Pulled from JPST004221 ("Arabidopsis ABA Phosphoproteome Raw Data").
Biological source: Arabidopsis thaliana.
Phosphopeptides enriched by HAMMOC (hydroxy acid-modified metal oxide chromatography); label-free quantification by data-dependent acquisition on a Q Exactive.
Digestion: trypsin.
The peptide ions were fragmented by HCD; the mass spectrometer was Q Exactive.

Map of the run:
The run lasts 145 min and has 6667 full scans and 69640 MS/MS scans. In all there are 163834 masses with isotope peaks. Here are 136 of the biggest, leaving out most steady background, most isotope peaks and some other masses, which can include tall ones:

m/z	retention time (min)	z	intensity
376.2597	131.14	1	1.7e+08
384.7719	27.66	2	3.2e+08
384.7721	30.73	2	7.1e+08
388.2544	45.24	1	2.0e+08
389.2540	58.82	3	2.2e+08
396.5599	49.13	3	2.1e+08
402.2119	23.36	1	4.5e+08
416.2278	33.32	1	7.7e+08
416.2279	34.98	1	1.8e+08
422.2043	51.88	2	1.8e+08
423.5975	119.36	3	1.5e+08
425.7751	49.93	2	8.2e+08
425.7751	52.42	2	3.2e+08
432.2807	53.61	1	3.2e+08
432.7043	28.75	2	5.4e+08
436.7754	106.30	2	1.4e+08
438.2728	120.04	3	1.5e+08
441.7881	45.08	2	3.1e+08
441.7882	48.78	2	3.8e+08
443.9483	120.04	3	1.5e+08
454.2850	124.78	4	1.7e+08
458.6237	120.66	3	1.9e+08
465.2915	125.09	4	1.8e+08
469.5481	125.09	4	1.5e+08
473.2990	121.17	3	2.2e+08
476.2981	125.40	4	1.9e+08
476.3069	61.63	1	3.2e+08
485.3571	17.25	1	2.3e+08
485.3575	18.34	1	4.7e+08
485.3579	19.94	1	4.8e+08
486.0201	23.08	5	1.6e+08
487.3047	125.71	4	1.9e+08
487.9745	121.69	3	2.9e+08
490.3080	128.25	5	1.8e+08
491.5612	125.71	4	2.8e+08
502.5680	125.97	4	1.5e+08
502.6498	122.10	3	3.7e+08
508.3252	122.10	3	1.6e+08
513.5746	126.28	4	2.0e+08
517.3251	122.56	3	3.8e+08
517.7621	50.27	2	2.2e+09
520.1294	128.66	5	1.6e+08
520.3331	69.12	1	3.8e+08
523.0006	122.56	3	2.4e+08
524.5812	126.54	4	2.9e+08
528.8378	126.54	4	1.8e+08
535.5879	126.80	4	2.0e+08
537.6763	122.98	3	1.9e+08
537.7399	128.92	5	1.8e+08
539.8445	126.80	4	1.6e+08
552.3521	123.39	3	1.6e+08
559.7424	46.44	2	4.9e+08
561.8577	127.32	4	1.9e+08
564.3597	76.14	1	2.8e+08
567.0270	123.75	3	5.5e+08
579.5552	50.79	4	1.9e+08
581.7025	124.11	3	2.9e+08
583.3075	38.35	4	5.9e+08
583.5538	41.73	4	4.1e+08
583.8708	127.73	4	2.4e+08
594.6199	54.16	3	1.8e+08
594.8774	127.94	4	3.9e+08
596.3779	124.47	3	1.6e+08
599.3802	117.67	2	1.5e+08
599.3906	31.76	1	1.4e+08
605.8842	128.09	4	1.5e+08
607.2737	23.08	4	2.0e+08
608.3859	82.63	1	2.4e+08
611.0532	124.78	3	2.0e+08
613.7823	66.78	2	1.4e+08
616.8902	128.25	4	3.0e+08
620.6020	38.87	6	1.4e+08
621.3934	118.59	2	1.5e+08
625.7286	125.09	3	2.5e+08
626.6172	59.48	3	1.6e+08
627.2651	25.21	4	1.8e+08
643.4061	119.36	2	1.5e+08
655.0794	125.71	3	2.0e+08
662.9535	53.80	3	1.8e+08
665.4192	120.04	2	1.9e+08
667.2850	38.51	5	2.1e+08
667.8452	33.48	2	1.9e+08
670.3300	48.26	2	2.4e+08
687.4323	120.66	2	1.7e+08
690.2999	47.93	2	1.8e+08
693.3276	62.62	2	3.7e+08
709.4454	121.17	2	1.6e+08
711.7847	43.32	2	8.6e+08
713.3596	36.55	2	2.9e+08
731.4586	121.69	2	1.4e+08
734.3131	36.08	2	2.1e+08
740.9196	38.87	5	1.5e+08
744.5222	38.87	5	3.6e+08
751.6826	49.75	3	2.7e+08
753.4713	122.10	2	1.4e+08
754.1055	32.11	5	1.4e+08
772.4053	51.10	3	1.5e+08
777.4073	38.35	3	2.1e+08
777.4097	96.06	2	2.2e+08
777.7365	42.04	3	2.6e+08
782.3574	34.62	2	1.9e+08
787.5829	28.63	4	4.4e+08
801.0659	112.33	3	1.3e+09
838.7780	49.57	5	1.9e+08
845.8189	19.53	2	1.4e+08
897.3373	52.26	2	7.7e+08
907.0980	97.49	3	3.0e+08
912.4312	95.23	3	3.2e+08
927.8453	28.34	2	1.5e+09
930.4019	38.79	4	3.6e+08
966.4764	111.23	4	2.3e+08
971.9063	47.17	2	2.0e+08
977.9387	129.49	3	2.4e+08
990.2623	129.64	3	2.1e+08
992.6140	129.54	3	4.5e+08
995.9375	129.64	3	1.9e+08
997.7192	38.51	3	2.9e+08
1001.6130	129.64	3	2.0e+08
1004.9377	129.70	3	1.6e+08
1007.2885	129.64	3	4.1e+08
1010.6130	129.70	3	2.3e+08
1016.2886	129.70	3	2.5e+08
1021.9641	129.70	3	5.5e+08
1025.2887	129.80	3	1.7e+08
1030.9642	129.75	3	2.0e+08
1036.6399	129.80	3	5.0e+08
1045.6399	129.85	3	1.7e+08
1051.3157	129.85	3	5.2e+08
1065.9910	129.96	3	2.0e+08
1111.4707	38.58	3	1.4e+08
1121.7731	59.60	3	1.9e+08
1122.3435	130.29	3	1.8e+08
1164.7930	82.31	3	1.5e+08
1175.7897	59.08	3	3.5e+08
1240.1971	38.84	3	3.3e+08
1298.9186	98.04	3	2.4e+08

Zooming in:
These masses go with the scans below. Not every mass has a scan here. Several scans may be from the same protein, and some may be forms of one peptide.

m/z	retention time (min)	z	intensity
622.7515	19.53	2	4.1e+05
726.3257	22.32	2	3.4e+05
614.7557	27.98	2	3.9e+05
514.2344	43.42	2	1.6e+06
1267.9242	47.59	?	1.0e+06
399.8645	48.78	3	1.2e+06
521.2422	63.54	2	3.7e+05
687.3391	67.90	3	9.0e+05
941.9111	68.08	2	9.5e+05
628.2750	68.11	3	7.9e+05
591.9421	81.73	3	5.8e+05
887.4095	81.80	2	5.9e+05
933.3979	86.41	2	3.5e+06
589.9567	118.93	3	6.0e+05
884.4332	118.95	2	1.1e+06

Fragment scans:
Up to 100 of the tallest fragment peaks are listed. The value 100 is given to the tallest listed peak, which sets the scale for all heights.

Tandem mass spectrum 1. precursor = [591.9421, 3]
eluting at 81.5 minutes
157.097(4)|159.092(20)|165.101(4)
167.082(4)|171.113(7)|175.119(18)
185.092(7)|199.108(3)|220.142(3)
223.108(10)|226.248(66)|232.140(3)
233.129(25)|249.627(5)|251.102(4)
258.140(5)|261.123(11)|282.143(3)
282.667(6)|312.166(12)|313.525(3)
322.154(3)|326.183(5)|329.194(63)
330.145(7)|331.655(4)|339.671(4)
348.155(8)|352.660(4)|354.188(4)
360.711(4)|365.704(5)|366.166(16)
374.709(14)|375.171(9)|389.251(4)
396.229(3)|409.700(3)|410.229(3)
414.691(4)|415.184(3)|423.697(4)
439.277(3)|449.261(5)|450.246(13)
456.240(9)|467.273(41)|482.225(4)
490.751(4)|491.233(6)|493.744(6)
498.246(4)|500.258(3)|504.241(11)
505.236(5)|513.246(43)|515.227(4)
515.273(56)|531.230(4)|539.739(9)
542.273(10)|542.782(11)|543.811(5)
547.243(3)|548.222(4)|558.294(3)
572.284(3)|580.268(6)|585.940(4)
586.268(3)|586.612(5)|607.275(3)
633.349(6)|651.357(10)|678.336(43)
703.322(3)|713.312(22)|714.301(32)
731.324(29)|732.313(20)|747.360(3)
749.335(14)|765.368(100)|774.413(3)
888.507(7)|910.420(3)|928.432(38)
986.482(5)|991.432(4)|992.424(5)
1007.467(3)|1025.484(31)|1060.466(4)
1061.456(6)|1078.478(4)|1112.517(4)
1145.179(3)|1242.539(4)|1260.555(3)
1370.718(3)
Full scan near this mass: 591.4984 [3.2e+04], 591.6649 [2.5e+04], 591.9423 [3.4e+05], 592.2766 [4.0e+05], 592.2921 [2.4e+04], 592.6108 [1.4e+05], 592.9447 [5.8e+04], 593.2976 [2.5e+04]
Candidate sequences:
1) QRS[Phospho]IPSPYSYWPGR - very strong
Ion assignments:
int PS-CO: 157.097
imm W: 159.092
y3++: 165.101
int PS-H2O: 167.082
y1+: 175.119
int PS: 185.092
int YS-CO: 223.108
y2+: 232.140
int PY-CO: 233.129
y4-NH3++: 249.627
int YS: 251.102
y4++: 258.140
int PY: 261.123
int PSP: 282.143
b5-H3PO4++: 282.667
y3-NH3+: 312.166
b6-H3PO4++: 326.183
y3+: 329.194
int SPY-H2O: 330.145
b5++: 331.655
y5++: 339.671
int SPY: 348.155
b3-H3PO4+: 354.188
b6-H2O++: 366.166
b7-H3PO4++: 374.709
b6++: 375.171
b7-H2O++: 414.691
b7-NH3++: 415.184
b7++: 423.697
b8-H3PO4++: 456.240
b4-H3PO4+: 467.273
y4-NH3+: 498.246
y8-H2O++: 504.241
y8++: 513.246
y4+: 515.273
b9-H2O++: 539.739
b4-H2O+: 547.243
b4-NH3+: 548.222
p-H2O+++: 585.940
p-NH3+++: 586.268
b6-H3PO4+: 651.357
y5+: 678.336
b6-H2O+: 731.324
b6-NH3+: 732.313
y6-H2O+: 747.360
b6+: 749.335
y6+: 765.368
y7-H2O+: 910.420
y7+: 928.432
b8-H2O+: 991.432
b8-NH3+: 992.424
y8-H2O+: 1007.467
y8+: 1025.484
b9-H2O+: 1078.478
y9+: 1112.517

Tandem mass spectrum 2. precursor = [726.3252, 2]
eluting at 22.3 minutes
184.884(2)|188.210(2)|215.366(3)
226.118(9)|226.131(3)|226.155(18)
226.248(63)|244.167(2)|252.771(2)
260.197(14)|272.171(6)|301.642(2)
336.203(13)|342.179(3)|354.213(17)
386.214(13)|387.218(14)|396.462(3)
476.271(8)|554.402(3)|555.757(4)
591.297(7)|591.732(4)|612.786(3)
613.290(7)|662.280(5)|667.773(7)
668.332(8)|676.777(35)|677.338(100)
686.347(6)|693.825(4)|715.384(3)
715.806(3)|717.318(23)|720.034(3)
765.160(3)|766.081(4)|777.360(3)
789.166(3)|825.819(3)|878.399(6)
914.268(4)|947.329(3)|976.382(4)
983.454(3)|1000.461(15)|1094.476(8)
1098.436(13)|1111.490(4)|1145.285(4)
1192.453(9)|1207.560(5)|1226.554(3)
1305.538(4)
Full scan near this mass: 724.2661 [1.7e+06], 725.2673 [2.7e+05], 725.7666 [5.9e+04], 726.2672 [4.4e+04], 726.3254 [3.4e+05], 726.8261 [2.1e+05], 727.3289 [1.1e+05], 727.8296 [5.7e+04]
Candidate sequences:
1) KPQPGS[Phospho]ADDSEIK - very strong
Ion assignments:
int PQ: 226.118
b2+: 226.155
y2+: 260.197
b3-H2O+: 336.203
b3+: 354.213
y4+: 476.271
y5+: 591.297
y12-H3PO4++: 613.290
y12++: 662.280
p-H3PO4++: 677.338
p-H2O++: 717.318
y7+: 777.360
b9-H3PO4+: 878.399
b9+: 976.382
y10-H3PO4+: 1000.461
b11-H3PO4+: 1094.476
y10+: 1098.436
b11+: 1192.453
b12-H3PO4+: 1207.560
b12+: 1305.538

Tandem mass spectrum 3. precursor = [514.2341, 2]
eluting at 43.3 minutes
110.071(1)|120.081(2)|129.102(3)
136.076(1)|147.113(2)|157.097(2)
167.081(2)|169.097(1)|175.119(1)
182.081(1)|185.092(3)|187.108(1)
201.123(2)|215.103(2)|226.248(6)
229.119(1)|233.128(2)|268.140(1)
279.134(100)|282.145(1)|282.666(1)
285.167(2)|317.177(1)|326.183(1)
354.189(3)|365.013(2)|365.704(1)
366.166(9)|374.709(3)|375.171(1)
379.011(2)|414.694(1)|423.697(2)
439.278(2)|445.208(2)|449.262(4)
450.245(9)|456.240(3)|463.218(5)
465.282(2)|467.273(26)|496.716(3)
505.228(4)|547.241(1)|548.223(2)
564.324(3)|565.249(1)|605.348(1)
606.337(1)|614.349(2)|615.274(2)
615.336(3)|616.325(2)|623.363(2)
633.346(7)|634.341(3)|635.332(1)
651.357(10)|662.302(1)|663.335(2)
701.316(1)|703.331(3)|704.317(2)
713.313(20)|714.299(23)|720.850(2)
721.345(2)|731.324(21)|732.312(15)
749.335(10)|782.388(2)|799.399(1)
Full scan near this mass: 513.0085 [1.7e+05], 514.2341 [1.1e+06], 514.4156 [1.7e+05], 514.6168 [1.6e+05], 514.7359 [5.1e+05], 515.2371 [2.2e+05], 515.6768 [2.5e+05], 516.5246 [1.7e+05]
Relative to scan 1, this peptide measures about 746.35 Da lighter. Recurring here: scan 1's b6+, b6++ and b7++. Moved by the same mass: that scan's y7+ to 182.081 (y1+ here), y8+ to 279.134 (y2+ here), y9+ to 366.166 (y3+ here).
Candidate sequences:
1) QRS[Phospho]IPSPY - very strong
Ion assignments:
imm Y: 136.076
int PS-CO: 157.097
int PS-H2O: 167.081
y1+: 182.081
int PS: 185.092
b2-NH3+: 268.140
y2+: 279.134
int PSP: 282.145
b5-H3PO4++: 282.666
b2+: 285.167
b6-H3PO4++: 326.183
b3-H3PO4+: 354.189
y3+: 366.166
b7-H3PO4++: 374.709
b6++: 375.171
b7-H2O++: 414.694
b7++: 423.697
y4-H2O+: 445.208
y4+: 463.218
b4-H3PO4+: 467.273
p-H2O++: 505.228
b4-H2O+: 547.241
b4-NH3+: 548.223
b5-H3PO4+: 564.324
b4+: 565.249
b6-H3PO4+: 651.357
b5+: 662.302
a6+: 721.345
b6-H2O+: 731.324
b6-NH3+: 732.312
b6+: 749.335

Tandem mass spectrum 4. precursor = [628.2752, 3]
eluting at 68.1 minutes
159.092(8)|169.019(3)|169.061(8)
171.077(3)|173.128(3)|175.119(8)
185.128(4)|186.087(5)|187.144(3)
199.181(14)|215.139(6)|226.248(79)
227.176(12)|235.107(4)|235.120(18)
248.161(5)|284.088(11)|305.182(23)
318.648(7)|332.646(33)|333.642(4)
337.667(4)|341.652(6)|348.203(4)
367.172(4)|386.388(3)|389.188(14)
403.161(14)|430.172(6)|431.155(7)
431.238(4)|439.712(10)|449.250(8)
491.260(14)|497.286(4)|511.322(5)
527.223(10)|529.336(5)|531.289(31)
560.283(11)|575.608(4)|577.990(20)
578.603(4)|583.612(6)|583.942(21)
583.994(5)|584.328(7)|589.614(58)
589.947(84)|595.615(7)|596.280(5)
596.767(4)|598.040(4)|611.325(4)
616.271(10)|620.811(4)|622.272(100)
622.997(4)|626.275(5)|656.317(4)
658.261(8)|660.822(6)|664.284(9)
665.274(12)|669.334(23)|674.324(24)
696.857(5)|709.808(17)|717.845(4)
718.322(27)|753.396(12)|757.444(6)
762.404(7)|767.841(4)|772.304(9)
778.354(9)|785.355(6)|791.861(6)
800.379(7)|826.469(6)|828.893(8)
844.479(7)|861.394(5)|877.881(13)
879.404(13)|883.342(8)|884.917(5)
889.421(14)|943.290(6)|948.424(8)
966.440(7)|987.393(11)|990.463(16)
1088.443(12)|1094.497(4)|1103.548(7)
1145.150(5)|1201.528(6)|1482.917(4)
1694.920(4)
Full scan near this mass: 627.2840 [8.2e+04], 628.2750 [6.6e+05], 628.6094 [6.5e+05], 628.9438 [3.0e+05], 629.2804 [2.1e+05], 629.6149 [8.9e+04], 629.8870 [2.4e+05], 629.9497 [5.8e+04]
Candidate sequences:
1) QGDFPHLTSQNS[Phospho]WGTK - very strong
Ion assignments:
imm W: 159.092
b2-NH3+: 169.061
b2+: 186.087
int LT-CO: 187.144
int LT: 215.139
int PH: 235.120
y2+: 248.161
b3-NH3+: 284.088
y3+: 305.182
b6-H2O++: 332.646
y6-H3PO4++: 337.667
b6++: 341.652
int PHL: 348.203
b7-H2O++: 389.188
b4-H2O+: 430.172
b4-NH3+: 431.155
b8-H2O++: 439.712
int PHLT: 449.250
y4+: 491.260
b5-H2O+: 527.223
y5-H3PO4+: 560.283
p-H3PO4+++: 595.615
y11-H3PO4++: 620.811
p-H2O+++: 622.272
y5+: 658.261
b6-H2O+: 664.284
b6-NH3+: 665.274
y12-H3PO4++: 669.334
y6-H3PO4+: 674.324
y12-NH3++: 709.808
y12++: 718.322
y6+: 772.304
b7-NH3+: 778.354
y13++: 791.861
y14-H3PO4++: 800.379
y15-H3PO4++: 828.893
y15++: 877.881
b8-NH3+: 879.404
y7-NH3+: 883.342
y8-H3PO4+: 889.421
b9-NH3+: 966.440
y8+: 987.393
y9-H3PO4+: 990.463
y9+: 1088.443
b10-NH3+: 1094.497
y10-H3PO4+: 1103.548
y10+: 1201.528

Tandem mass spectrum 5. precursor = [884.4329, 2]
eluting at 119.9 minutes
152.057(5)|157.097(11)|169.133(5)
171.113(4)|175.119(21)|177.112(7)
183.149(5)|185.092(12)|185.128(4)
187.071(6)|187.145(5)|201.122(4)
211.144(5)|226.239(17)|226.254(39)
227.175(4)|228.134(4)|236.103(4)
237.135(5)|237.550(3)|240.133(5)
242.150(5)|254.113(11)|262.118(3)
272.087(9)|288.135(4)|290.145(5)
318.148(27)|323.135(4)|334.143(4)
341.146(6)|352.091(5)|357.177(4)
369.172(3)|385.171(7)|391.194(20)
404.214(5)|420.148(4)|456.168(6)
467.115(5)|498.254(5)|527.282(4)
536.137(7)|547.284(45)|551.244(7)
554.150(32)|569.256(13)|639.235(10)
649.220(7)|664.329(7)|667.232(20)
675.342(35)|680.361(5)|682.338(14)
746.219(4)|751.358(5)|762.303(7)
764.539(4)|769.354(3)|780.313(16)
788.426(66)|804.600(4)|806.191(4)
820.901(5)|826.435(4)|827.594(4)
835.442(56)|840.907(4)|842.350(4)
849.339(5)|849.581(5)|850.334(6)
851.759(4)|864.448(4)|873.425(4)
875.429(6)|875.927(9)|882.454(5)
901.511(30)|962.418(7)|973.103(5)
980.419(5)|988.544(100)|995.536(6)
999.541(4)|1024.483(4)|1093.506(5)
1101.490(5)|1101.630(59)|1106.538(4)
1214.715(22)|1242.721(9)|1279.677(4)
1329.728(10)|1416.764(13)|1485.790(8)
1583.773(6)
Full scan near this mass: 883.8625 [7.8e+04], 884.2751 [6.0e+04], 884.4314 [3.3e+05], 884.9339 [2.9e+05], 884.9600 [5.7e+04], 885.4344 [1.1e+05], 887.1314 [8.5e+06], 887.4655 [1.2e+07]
Candidate sequences:
1) SPS[Phospho]SDLLSILQGVTDR - strong
Ion assignments:
a2+: 157.097
y1+: 175.119
b2+: 185.092
int LS: 201.122
int LL: 227.175
int LQ: 242.150
b3-H3PO4+: 254.113
y2+: 290.145
b4-H3PO4+: 341.146
b3+: 352.091
y3+: 391.194
b5-H3PO4+: 456.168
int PS[Phospho]SD: 467.115
b5-H2O+: 536.137
y5+: 547.284
b5+: 554.150
b6-H3PO4+: 569.256
a6+: 639.235
b6-H2O+: 649.220
b6+: 667.232
y6+: 675.342
b7-H3PO4+: 682.338
b7-H2O+: 762.303
b7+: 780.313
y7+: 788.426
p-H3PO4++: 835.442
y15++: 840.907
b8-H2O+: 849.339
p-H2O++: 875.429
p-NH3++: 875.927
b9-H3PO4+: 882.454
y8+: 901.511
b9-H2O+: 962.418
y9+: 988.544
b10-H3PO4+: 995.536
b10+: 1093.506
y10+: 1101.630
y11+: 1214.715
b13-H3PO4+: 1279.677
y12+: 1329.728
y13+: 1416.764
y14-H3PO4+: 1485.790
y14+: 1583.773

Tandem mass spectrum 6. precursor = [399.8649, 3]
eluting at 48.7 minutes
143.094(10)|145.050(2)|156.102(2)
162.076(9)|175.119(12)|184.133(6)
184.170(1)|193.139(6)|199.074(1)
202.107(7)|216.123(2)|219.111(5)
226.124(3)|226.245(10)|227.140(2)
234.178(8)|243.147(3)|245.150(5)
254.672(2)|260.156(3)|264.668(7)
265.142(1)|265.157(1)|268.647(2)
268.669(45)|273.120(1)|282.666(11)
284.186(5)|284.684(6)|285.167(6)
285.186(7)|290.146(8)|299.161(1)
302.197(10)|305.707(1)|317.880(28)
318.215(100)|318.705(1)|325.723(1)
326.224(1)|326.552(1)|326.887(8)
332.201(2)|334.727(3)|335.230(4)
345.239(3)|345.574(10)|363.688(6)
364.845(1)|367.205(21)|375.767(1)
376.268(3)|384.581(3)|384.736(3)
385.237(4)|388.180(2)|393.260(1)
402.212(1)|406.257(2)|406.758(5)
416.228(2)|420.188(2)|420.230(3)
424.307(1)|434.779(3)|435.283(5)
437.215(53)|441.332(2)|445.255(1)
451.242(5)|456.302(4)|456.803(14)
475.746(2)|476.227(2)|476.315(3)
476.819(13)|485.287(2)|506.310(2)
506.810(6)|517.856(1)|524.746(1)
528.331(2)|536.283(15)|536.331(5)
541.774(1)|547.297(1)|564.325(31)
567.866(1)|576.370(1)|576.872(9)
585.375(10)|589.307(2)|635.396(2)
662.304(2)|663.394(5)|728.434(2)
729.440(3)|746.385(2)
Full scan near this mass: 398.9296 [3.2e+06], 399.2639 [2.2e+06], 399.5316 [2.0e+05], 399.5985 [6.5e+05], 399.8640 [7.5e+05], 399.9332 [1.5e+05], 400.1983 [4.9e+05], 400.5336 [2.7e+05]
Candidate sequences:
1) RQPS[Phospho]LVFDR - very strong
Ion assignments:
y1+: 175.119
y3++: 219.111
b4-H3PO4++: 226.124
y4++: 268.647
y2-NH3+: 273.120
b5-H3PO4++: 282.666
b2+: 285.167
y2+: 290.146
b6-H3PO4++: 332.201
p-H3PO4+++: 367.205
y3-NH3+: 420.188
y3+: 437.215
b4-H3PO4+: 451.242
y4+: 536.283
b5-H3PO4+: 564.325
b5+: 662.304
b6-H3PO4+: 663.394

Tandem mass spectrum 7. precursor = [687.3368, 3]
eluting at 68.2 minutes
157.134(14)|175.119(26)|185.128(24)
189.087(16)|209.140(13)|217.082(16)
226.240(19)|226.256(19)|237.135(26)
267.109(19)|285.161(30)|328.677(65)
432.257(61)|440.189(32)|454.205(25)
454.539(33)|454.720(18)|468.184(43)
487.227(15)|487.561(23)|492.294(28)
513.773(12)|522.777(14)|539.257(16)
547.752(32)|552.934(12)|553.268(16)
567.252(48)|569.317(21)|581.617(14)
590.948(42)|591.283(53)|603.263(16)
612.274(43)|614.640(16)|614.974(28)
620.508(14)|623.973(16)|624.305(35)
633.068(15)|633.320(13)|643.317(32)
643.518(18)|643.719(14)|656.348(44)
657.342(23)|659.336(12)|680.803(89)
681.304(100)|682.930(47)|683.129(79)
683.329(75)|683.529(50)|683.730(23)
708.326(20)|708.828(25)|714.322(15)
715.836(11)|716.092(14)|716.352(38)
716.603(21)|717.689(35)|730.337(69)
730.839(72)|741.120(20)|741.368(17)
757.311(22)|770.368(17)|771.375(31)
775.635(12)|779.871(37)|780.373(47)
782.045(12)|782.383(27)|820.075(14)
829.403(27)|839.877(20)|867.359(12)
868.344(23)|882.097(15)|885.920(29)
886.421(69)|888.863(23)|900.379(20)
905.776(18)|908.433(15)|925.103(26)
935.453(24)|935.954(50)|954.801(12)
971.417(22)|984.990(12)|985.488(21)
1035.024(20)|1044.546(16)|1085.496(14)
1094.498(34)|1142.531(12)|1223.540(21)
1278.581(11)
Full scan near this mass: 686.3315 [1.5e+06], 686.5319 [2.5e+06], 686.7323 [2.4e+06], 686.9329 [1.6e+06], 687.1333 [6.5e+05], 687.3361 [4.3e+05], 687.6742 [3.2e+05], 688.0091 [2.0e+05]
Candidate sequences:
1) IAAHVPAVDTSLQTNS[Phospho]VEK - weak
Ion assignments:
a2+: 157.134
b2+: 185.128
b5+: 492.294
b11-H2O++: 522.777
y6-H3PO4+: 659.336
y6+: 757.311
y7-H2O+: 867.359
y7-NH3+: 868.344
b11-H2O+: 1044.546
y9+: 1085.496
Probably co-isolated: SENHVFADAIGHHIQNVVVHEGEHDSHGSIR (5+, m/z 686.33): y1+ 175.119, b2+ 217.082, y4+ 432.257, b4+ 468.184, b5+ 567.252, y5+ 569.317, y6+ 656.348, b6+ 714.322, y7+ 771.375, b8+ 900.379, y8+ 908.433, b9+ 971.417, y10+ 1094.498, y11+ 1223.540, b12+ 1278.581

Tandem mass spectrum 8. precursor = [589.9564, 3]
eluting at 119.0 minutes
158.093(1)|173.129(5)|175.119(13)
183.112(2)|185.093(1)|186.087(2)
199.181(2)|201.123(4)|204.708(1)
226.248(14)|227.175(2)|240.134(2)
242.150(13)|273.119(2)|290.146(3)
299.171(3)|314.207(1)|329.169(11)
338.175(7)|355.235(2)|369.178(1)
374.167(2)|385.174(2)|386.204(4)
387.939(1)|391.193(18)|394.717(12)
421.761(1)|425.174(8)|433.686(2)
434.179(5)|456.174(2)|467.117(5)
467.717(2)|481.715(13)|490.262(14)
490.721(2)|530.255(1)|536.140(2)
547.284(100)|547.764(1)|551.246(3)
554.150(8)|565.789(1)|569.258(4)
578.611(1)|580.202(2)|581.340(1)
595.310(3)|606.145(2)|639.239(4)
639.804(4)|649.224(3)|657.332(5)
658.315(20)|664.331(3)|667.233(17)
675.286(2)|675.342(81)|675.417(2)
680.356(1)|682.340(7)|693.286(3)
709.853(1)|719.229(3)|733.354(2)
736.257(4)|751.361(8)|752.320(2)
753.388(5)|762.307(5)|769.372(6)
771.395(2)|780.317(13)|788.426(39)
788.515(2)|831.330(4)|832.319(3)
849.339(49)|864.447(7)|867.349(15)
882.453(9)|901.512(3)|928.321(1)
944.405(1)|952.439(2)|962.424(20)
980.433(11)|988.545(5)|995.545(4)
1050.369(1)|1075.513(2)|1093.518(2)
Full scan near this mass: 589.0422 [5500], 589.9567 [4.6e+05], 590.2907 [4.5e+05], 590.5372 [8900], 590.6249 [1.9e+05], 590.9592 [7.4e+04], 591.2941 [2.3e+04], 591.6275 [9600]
Same neutral mass as scan 5, in a different charge state. Recurring here: that scan's y1+, y2+, y3+, y5+, y6+, y7+, y8+ and y9+.
Candidate sequences:
1) SPS[Phospho]SDLLSILQGVTDR - weak
2) SPSS[Phospho]DLLSILQGVTDR - very weak
3) S[Phospho]PSSDLLSILQGVTDR - very weak
These differ only in where the modification sits.
Ion assignments (top candidate):
y1-NH3+: 158.093
int LS-CO: 173.129
y1+: 175.119
int LS-H2O: 183.112
b2+: 185.093
int QG: 186.087
int LL-CO: 199.181
int LS: 201.123
int LL: 227.175
int LQ: 242.150
y2-NH3+: 273.119
y2+: 290.146
int LQG: 299.171
int LLS: 314.207
y6-H2O++: 329.169
y6++: 338.175
int ILQ: 355.235
y3-NH3+: 374.167
y7-NH3++: 386.204
y3+: 391.193
y7++: 394.717
b5-H3PO4+: 456.174
int PS[Phospho]SD: 467.117
y4+: 490.262
y5-NH3+: 530.255
b5-H2O+: 536.140
y5+: 547.284
b5+: 554.150
b6-H3PO4+: 569.258
int PS[Phospho]SDL: 580.202
a6+: 639.239
b6-H2O+: 649.224
y6-H2O+: 657.332
y6-NH3+: 658.315
b6+: 667.233
y6+: 675.342
b7-H3PO4+: 682.340
int PS[Phospho]SDLL: 693.286
a7+: 752.320
b7-H2O+: 762.307
b8-H3PO4+: 769.372
y7-NH3+: 771.395
b7+: 780.317
y7+: 788.426
b8-H2O+: 849.339
b8+: 867.349
b9-H3PO4+: 882.453
y8+: 901.512
a9+: 952.439
b9-H2O+: 962.424
b9+: 980.433
y9+: 988.545
b10-H3PO4+: 995.545
b10-H2O+: 1075.513
b10+: 1093.518

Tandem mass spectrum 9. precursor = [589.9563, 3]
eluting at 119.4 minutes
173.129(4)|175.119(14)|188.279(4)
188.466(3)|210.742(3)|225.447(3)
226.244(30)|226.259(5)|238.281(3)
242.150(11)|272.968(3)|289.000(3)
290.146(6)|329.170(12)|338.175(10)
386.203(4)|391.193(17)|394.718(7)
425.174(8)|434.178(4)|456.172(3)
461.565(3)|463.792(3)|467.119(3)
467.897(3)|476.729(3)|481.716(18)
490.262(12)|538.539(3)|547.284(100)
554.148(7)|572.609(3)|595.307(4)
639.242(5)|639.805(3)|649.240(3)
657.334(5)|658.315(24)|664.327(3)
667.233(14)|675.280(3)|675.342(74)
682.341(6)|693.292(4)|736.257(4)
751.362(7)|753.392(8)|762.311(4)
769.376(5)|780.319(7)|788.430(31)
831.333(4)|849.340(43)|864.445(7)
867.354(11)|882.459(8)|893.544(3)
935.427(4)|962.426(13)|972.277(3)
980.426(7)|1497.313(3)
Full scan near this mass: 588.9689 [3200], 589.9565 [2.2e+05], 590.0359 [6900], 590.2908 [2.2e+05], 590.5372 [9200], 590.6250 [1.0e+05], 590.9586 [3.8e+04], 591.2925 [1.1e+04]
Same neutral mass as scan 5, in a different charge state. A modification may sit on another residue here, which would move the fragments between the two sites. Recurring here: scan 5's b6+, b7+, y1+, y2+, y3+, y5+, y6+ and y7+.
Candidate sequences:
1) S[Phospho]PSSDLLSILQGVTDR - moderate
2) SPS[Phospho]SDLLSILQGVTDR - very weak
3) SPSS[Phospho]DLLSILQGVTDR - very weak
These differ only in where the modification sits.
Ion assignments (top candidate):
y1+: 175.119
int LQ: 242.150
y2+: 290.146
y6-H2O++: 329.170
y6++: 338.175
y7-NH3++: 386.203
y3+: 391.193
y7++: 394.718
b5-H3PO4+: 456.172
y4+: 490.262
y5+: 547.284
b5+: 554.148
a6+: 639.242
y6-H2O+: 657.334
y6-NH3+: 658.315
b6+: 667.233
y6+: 675.342
b7-H3PO4+: 682.341
b7-H2O+: 762.311
b8-H3PO4+: 769.376
b7+: 780.319
y7+: 788.430
b8-H2O+: 849.340
b8+: 867.354
b9-H3PO4+: 882.459
b9-H2O+: 962.426
b9+: 980.426

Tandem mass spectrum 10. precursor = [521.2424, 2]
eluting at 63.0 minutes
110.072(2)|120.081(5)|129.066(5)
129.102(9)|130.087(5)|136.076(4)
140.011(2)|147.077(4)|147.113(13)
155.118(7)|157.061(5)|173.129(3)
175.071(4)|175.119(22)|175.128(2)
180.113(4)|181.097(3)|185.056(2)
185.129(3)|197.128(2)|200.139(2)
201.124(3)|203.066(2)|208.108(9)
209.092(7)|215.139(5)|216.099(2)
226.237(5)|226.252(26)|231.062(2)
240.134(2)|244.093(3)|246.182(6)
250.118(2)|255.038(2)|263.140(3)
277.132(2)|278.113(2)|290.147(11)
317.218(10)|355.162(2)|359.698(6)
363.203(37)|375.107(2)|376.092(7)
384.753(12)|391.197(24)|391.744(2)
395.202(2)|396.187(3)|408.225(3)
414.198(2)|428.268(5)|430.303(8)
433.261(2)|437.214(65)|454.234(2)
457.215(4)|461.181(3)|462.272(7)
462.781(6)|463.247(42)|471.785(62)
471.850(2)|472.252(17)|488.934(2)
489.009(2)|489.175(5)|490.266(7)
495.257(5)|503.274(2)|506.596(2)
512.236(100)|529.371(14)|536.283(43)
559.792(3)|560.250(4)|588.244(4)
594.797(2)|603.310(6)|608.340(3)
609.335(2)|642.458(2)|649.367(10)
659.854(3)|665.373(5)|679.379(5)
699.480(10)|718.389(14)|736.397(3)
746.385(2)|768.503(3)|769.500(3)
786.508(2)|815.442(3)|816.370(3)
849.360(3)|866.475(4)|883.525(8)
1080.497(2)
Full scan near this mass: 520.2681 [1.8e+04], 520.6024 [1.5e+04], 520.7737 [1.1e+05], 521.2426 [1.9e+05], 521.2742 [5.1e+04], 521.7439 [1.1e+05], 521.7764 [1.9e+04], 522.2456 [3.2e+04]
Relative to scan 6, this peptide measures about 156.10 Da lighter. The peaks in common include scan 6's y1+, y2+, y3+ and y4+.
Candidate sequences:
1) QPS[Phospho]LVFDR - very strong
Ion assignments:
imm F: 120.081
y1+: 175.119
b2-H2O+: 208.108
b2-NH3+: 209.092
y2+: 290.147
y6-H3PO4++: 359.698
b3-H2O+: 375.107
b3-NH3+: 376.092
b4-H3PO4+: 408.225
y3+: 437.214
y7++: 457.215
p-H3PO4++: 472.252
b4-NH3+: 489.175
p-H2O++: 512.236
y4+: 536.283
b5-NH3+: 588.244
y5+: 649.367
y6-H3PO4+: 718.389
y7-H3PO4+: 815.442
y6+: 816.370
b7-H2O+: 849.360

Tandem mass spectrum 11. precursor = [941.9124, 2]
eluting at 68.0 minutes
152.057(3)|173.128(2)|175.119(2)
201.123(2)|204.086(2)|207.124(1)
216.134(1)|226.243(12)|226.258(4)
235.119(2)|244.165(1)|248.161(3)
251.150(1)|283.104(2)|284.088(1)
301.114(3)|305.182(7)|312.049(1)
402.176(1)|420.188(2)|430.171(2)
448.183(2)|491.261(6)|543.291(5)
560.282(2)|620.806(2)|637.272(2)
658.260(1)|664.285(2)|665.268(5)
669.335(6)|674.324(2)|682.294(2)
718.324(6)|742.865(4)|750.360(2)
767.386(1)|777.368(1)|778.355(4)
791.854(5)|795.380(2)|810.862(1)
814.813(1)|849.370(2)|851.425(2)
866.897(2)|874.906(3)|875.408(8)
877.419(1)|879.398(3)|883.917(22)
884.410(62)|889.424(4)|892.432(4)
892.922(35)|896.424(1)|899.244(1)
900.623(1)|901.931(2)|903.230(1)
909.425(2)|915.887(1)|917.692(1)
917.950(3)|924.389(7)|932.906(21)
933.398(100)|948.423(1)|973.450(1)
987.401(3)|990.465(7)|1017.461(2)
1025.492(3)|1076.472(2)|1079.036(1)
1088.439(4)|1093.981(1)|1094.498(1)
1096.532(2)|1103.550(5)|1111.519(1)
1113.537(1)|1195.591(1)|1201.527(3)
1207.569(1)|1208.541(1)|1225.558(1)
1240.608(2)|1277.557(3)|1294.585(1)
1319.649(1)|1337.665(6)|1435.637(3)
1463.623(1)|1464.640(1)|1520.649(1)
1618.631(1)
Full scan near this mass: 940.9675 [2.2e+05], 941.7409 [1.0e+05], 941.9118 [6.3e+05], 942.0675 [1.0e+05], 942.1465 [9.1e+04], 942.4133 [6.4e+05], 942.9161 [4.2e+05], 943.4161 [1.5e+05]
The same neutral mass as scan 4, at another charge and at about the same time. The peaks in common include that scan's y3+, y4+, y5+, y8+, y9+, y10+, y12++ and y13++.
Candidate sequences:
1) QGDFPHLTSQNS[Phospho]WGTK - very strong
Ion assignments:
int PH-CO: 207.124
int PH: 235.119
y2+: 248.161
int HL: 251.150
b3-H2O+: 283.104
b3-NH3+: 284.088
b3+: 301.114
y3+: 305.182
a4+: 420.188
b4-H2O+: 430.171
b4+: 448.183
y4+: 491.261
y5-H3PO4+: 560.282
y11-H3PO4++: 620.806
y5+: 658.260
b6-H2O+: 664.285
b6-NH3+: 665.268
y12-H3PO4++: 669.335
y6-H3PO4+: 674.324
b6+: 682.294
y12++: 718.324
y13-H3PO4++: 742.865
a7+: 767.386
b7-H2O+: 777.368
b7-NH3+: 778.355
y13++: 791.854
b7+: 795.380
y14++: 849.370
b8-NH3+: 879.398
y8-H3PO4+: 889.424
p-H3PO4++: 892.922
b8+: 896.424
p-H2O++: 932.906
p-NH3++: 933.398
y8+: 987.401
y9-H3PO4+: 990.465
y9+: 1088.439
b10-NH3+: 1094.498
y10-H3PO4+: 1103.550
b10+: 1111.519
y10+: 1201.527
b11-NH3+: 1208.541
b11+: 1225.558
y11-H3PO4+: 1240.608
b12-H3PO4+: 1294.585
y12-H3PO4+: 1337.665
y12+: 1435.637
b14-NH3+: 1618.631

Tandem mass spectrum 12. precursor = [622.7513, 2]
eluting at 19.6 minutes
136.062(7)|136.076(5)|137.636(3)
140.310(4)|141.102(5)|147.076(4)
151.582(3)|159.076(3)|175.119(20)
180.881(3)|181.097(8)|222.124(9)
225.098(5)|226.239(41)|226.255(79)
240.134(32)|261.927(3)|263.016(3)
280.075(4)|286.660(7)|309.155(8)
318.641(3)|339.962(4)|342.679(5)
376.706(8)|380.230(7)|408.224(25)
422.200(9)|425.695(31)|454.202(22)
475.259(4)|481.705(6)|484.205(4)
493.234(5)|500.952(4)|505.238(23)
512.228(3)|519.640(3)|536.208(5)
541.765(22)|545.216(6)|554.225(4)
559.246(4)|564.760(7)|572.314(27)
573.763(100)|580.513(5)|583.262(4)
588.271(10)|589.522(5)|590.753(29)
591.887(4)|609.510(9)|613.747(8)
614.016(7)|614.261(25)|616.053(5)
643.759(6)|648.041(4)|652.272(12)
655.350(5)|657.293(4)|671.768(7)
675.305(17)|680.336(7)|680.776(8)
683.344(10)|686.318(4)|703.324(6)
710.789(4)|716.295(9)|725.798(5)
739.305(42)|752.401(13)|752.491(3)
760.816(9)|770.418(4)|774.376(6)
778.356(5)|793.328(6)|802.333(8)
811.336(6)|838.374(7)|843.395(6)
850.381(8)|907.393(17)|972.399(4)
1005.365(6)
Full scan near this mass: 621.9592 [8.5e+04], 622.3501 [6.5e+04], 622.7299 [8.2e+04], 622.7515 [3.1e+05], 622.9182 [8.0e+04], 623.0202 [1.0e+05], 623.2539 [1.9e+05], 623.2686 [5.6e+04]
Candidate sequences:
1) [Gln->pyro-Glu]-QKS[Phospho]VSM[Oxidation]GSADR - very strong
Ion assignments:
y1+: 175.119
b2-H2O+: 222.124
b2+: 240.134
b3-H3PO4+: 309.155
b4-H3PO4+: 408.224
y9-H3PO4++: 454.202
y5+: 505.238
p-H3PO4++: 573.763
y6-CH4SO+: 588.271
p-CH4SO++: 590.753
p-H2O++: 613.747
y6+: 652.272
y7-CH4SO+: 675.305
y7+: 739.305
y8-CH4SO+: 774.376
y8+: 838.374
y9-H3PO4+: 907.393
y9+: 1005.365

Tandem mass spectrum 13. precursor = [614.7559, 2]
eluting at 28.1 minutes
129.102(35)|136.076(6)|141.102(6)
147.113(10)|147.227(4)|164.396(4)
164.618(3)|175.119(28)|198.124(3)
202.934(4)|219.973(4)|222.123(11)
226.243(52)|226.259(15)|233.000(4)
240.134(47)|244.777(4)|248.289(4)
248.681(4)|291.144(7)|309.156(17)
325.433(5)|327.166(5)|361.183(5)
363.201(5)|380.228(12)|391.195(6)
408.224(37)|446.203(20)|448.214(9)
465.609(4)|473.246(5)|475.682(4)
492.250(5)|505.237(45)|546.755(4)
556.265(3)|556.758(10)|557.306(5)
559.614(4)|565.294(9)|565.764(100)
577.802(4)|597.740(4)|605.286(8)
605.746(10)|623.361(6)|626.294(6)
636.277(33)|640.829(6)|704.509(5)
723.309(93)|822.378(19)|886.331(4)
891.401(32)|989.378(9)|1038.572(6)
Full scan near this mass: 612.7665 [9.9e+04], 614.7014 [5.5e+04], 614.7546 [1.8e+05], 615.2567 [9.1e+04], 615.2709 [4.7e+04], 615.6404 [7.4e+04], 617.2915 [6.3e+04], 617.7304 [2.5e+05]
Against scan 12, this peptide measures about 15.99 Da lighter. Shared peaks include that scan's b2+, y1+ and y5+. Moved by the same mass: scan 12's y6+ to 636.277, y7+ to 723.309, y8+ to 822.378, y9+ to 989.378.
Candidate sequences:
1) [Gln->pyro-Glu]-QKS[Phospho]VSMGSADR - very strong
Ion assignments:
y1+: 175.119
b2-H2O+: 222.123
b2+: 240.134
b3-H3PO4+: 309.156
y3+: 361.183
b4-H3PO4+: 408.224
y9-H3PO4++: 446.203
y4+: 448.214
y5+: 505.237
p-H3PO4++: 565.764
p-H2O++: 605.746
b6-H3PO4+: 626.294
y6+: 636.277
y7+: 723.309
y8+: 822.378
y9-H3PO4+: 891.401
y9+: 989.378

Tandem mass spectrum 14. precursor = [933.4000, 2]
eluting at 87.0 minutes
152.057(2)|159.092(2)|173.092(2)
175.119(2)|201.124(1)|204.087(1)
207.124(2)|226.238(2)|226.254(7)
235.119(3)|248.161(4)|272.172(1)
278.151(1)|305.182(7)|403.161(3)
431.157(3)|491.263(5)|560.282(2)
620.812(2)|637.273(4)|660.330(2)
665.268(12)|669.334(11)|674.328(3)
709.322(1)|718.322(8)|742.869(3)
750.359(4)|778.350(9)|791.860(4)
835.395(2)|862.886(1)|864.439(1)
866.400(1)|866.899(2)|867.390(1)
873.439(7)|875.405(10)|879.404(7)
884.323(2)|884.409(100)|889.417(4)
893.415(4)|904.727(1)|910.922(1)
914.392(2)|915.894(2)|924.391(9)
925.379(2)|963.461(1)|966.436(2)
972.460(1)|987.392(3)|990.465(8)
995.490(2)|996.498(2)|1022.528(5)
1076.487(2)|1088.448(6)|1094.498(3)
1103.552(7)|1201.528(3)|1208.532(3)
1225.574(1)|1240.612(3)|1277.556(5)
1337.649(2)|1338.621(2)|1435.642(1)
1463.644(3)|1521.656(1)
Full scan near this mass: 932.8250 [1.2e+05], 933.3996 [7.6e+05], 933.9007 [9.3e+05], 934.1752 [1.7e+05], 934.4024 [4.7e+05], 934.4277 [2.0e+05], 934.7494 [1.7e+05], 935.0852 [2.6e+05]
Compared with scan 4, this peptide measures about 17.02 Da lighter. Recurring here: that scan's y2+, y3+, y4+, y8+, y9+, y10+, y12++ and y13++.
Candidate sequences:
1) [Gln->pyro-Glu]-QGDFPHLTSQNS[Phospho]WGTK - very strong
Ion assignments:
imm W: 159.092
int PH-CO: 207.124
int PH: 235.119
y2+: 248.161
y3+: 305.182
a4+: 403.161
b4+: 431.157
y4+: 491.263
y5-H3PO4+: 560.282
y11-H3PO4++: 620.812
a6+: 637.273
b6+: 665.268
y12-H3PO4++: 669.334
y6-H3PO4+: 674.328
y12-H2O++: 709.322
y12++: 718.322
y13-H3PO4++: 742.869
a7+: 750.359
b7+: 778.350
y13++: 791.860
b8+: 879.404
p-H3PO4++: 884.409
y8-H3PO4+: 889.417
p-H2O++: 924.391
b9+: 966.436
y8+: 987.392
y9-H3PO4+: 990.465
b10-H2O+: 1076.487
y9+: 1088.448
b10+: 1094.498
y10-H3PO4+: 1103.552
y10+: 1201.528
b11+: 1208.532
y11-H3PO4+: 1240.612
b12-H3PO4+: 1277.556
y12-H3PO4+: 1337.649
y12+: 1435.642
b13-H3PO4+: 1463.644

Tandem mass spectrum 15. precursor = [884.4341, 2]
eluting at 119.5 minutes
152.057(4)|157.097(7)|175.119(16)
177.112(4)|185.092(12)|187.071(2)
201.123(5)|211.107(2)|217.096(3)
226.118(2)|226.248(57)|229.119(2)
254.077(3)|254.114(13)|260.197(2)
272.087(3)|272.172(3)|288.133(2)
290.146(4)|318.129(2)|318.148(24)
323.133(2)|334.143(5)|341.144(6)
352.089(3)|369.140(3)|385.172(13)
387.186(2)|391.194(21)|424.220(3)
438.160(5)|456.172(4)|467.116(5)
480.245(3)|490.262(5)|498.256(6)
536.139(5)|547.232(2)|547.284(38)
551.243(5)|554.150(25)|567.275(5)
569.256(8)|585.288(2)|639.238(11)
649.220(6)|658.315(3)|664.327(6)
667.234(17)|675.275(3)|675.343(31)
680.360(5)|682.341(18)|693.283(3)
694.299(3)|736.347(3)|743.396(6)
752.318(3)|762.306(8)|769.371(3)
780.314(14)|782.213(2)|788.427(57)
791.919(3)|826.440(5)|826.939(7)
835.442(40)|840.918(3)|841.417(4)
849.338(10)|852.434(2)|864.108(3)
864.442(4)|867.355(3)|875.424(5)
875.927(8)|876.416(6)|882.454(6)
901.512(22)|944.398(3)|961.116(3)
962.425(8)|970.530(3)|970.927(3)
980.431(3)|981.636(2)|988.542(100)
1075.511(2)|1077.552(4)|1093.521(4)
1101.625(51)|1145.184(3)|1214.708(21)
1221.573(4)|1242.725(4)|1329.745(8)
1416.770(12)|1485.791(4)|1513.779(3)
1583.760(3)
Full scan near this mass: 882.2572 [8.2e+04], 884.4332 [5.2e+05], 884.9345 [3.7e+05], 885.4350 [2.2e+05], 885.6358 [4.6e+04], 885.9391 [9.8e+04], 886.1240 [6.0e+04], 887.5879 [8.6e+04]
Same precursor as scan 5 and at about the same time. Recurring here: scan 5's y8+, y9+, y10+, y11+, y12+, y13+, y14+ and y15++.
Candidate sequences:
1) SPS[Phospho]SDLLSILQGVTDR - very strong
Ion assignments:
a2+: 157.097
y1+: 175.119
b2+: 185.092
int LS: 201.123
int DL: 229.119
b3-H3PO4+: 254.114
y2+: 290.146
b4-H3PO4+: 341.144
b3+: 352.089
y3+: 391.194
b5-H3PO4+: 456.172
int PS[Phospho]SD: 467.116
y4+: 490.262
b5-H2O+: 536.139
y5+: 547.284
b5+: 554.150
b6-H3PO4+: 569.256
a6+: 639.238
b6-H2O+: 649.220
y6-NH3+: 658.315
b6+: 667.234
y6+: 675.343
b7-H3PO4+: 682.341
int PS[Phospho]SDLL: 693.283
y14-H3PO4++: 743.396
a7+: 752.318
b7-H2O+: 762.306
b8-H3PO4+: 769.371
b7+: 780.314
y7+: 788.427
y15-H3PO4++: 791.919
p-H3PO4++: 835.442
y15++: 840.918
y15++ isotope: 841.417
b8-H2O+: 849.338
b8+: 867.355
p-H2O++: 875.424
p-NH3++: 875.927
b9-H3PO4+: 882.454
y8+: 901.512
b9-H2O+: 962.425
y9-H2O+: 970.530
b9+: 980.431
y9+: 988.542
b10-H2O+: 1075.511
b10+: 1093.521
y10+: 1101.625
y11+: 1214.708
b11+: 1221.573
y12+: 1329.745
y13+: 1416.770
y14-H3PO4+: 1485.791
y14+: 1583.760

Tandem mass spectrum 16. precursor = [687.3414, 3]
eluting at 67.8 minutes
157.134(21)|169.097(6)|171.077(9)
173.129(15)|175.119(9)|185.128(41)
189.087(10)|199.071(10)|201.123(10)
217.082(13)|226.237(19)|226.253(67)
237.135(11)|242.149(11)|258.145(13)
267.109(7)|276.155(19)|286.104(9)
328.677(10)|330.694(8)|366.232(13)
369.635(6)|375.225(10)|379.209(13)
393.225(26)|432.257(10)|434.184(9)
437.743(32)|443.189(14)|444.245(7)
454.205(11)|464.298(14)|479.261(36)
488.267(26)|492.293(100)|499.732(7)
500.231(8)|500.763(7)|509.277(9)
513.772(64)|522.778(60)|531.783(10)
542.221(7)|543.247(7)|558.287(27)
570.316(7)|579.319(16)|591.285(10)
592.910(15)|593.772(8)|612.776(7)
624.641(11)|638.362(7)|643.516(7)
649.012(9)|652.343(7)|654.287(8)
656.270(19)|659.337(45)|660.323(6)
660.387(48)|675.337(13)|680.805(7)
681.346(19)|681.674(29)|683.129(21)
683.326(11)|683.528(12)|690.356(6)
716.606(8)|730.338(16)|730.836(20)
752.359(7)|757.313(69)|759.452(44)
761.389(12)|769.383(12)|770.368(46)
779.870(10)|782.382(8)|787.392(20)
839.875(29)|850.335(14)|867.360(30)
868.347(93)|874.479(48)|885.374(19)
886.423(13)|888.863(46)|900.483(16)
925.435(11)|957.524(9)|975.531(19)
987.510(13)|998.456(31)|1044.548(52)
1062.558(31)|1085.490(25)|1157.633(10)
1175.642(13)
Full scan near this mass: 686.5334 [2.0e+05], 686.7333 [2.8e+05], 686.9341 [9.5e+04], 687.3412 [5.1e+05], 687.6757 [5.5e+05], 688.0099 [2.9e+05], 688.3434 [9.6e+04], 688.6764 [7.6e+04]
Candidate sequences:
1) IAAHVPAVDTSLQTNS[Phospho]VEK - very strong
Ion assignments:
a2+: 157.134
int PA: 169.097
int TS-H2O: 171.077
int SL-CO: 173.129
b2+: 185.128
int TS: 189.087
int DT-H2O: 199.071
int SL: 201.123
int DT: 217.082
int HV: 237.135
int LQ: 242.149
y2-H2O+: 258.145
y2+: 276.155
b7++: 330.694
y3+: 375.225
int AAHV: 379.209
b4+: 393.225
y7-H2O++: 434.184
b9++: 437.743
y7++: 443.189
y4-H3PO4+: 444.245
a5+: 464.298
b10-H2O++: 479.261
b10++: 488.267
b5+: 492.293
y8++: 499.732
y8++ isotope: 500.231
b11-H2O++: 522.778
b11++: 531.783
y4+: 542.221
y9++: 543.247
y5-H3PO4+: 558.287
b12-H2O++: 579.319
y10++: 593.772
y5+: 656.270
y6-H3PO4+: 659.337
b7+: 660.387
y6+: 757.313
b8+: 759.452
y7-H3PO4+: 787.392
y7-H2O+: 867.360
y7-NH3+: 868.347
b9+: 874.479
y7+: 885.374
y8-H3PO4+: 900.483
b10-H2O+: 957.524
b10+: 975.531
y9-H3PO4+: 987.510
y8+: 998.456
b11-H2O+: 1044.548
b11+: 1062.558
y9+: 1085.490
b12-H2O+: 1157.633
b12+: 1175.642

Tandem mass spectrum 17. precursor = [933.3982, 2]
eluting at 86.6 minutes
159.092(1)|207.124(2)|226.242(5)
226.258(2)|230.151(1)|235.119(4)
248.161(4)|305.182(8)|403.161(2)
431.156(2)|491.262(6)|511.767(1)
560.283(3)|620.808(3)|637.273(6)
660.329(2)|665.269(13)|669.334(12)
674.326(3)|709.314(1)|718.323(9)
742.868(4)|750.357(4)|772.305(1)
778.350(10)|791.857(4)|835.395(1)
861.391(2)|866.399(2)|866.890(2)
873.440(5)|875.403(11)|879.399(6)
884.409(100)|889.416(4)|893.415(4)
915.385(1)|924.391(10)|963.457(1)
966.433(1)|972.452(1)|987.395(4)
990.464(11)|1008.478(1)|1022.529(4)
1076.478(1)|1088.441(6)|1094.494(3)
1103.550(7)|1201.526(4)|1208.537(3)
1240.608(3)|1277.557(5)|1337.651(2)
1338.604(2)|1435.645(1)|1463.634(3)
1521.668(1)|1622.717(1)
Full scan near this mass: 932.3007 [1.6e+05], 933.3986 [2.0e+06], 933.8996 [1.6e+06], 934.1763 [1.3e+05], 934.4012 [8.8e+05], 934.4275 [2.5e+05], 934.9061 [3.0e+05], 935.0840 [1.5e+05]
Same precursor as scan 14 and at about the same time. Recurring here: scan 14's y3+, y4+, y8+, y9+, y10+, y12+, y12++ and y13++.
Candidate sequences:
1) [Gln->pyro-Glu]-QGDFPHLTSQNS[Phospho]WGTK - very strong
Ion assignments:
imm W: 159.092
int PH-CO: 207.124
y2-H2O+: 230.151
int PH: 235.119
y2+: 248.161
y3+: 305.182
a4+: 403.161
b4+: 431.156
y4+: 491.262
y5-H3PO4+: 560.283
y11-H3PO4++: 620.808
a6+: 637.273
b6+: 665.269
y12-H3PO4++: 669.334
y6-H3PO4+: 674.326
y12-H2O++: 709.314
y12++: 718.323
y13-H3PO4++: 742.868
a7+: 750.357
y6+: 772.305
b7+: 778.350
y13++: 791.857
b8-H2O+: 861.391
b8+: 879.399
p-H3PO4++: 884.409
y8-H3PO4+: 889.416
p-H2O++: 924.391
b9+: 966.433
y8+: 987.395
y9-H3PO4+: 990.464
b10-H2O+: 1076.478
y9+: 1088.441
b10+: 1094.494
y10-H3PO4+: 1103.550
y10+: 1201.526
b11+: 1208.537
y11-H3PO4+: 1240.608
b12-H3PO4+: 1277.557
y12-H3PO4+: 1337.651
y12+: 1435.645
b13-H3PO4+: 1463.634

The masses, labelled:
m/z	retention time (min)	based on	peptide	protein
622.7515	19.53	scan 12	[Gln->pyro-Glu]-QKS[Phospho]VSM[Oxidation]GSADR	EXA1
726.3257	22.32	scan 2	KPQPGS[Phospho]ADDSEIK	EXA1
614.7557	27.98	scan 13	[Gln->pyro-Glu]-QKS[Phospho]VSMGSADR	EXA1
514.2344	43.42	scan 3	QRS[Phospho]IPSPY	EXA1
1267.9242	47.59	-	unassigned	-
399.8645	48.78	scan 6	RQPS[Phospho]LVFDR	EXA1
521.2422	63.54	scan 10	QPS[Phospho]LVFDR	EXA1
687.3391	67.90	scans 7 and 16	IAAHVPAVDTSLQTNS[Phospho]VEK	EXA1
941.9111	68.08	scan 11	QGDFPHLTSQNS[Phospho]WGTK	EXA1
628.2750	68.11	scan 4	QGDFPHLTSQNS[Phospho]WGTK	EXA1
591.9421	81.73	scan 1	QRS[Phospho]IPSPYSYWPGR	EXA1
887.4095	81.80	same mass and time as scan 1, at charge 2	QRS[Phospho]IPSPYSYWPGR	EXA1
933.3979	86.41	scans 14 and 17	[Gln->pyro-Glu]-QGDFPHLTSQNS[Phospho]WGTK	EXA1
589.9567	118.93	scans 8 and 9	S[Phospho]PSSDLLSILQGVTDR (site uncertain)	EXA1
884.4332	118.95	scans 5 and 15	SPS[Phospho]SDLLSILQGVTDR	EXA1

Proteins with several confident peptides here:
- Scans 1, 2, 3, 4, 5, 6, 8, 9, 10, 11, 12, 13, 14, 15, 16 and 17: 9 peptides of Protein ESSENTIAL FOR POTEXVIRUS ACCUMULATION 1 (EXA1, Q9FMM3). These scans cover residues 524-532, 714-727, 749-764, 1133-1145, 1355-1373, 1509-1524 and 1539-1549 of its 1714 residues. Scan 7 may belong here too.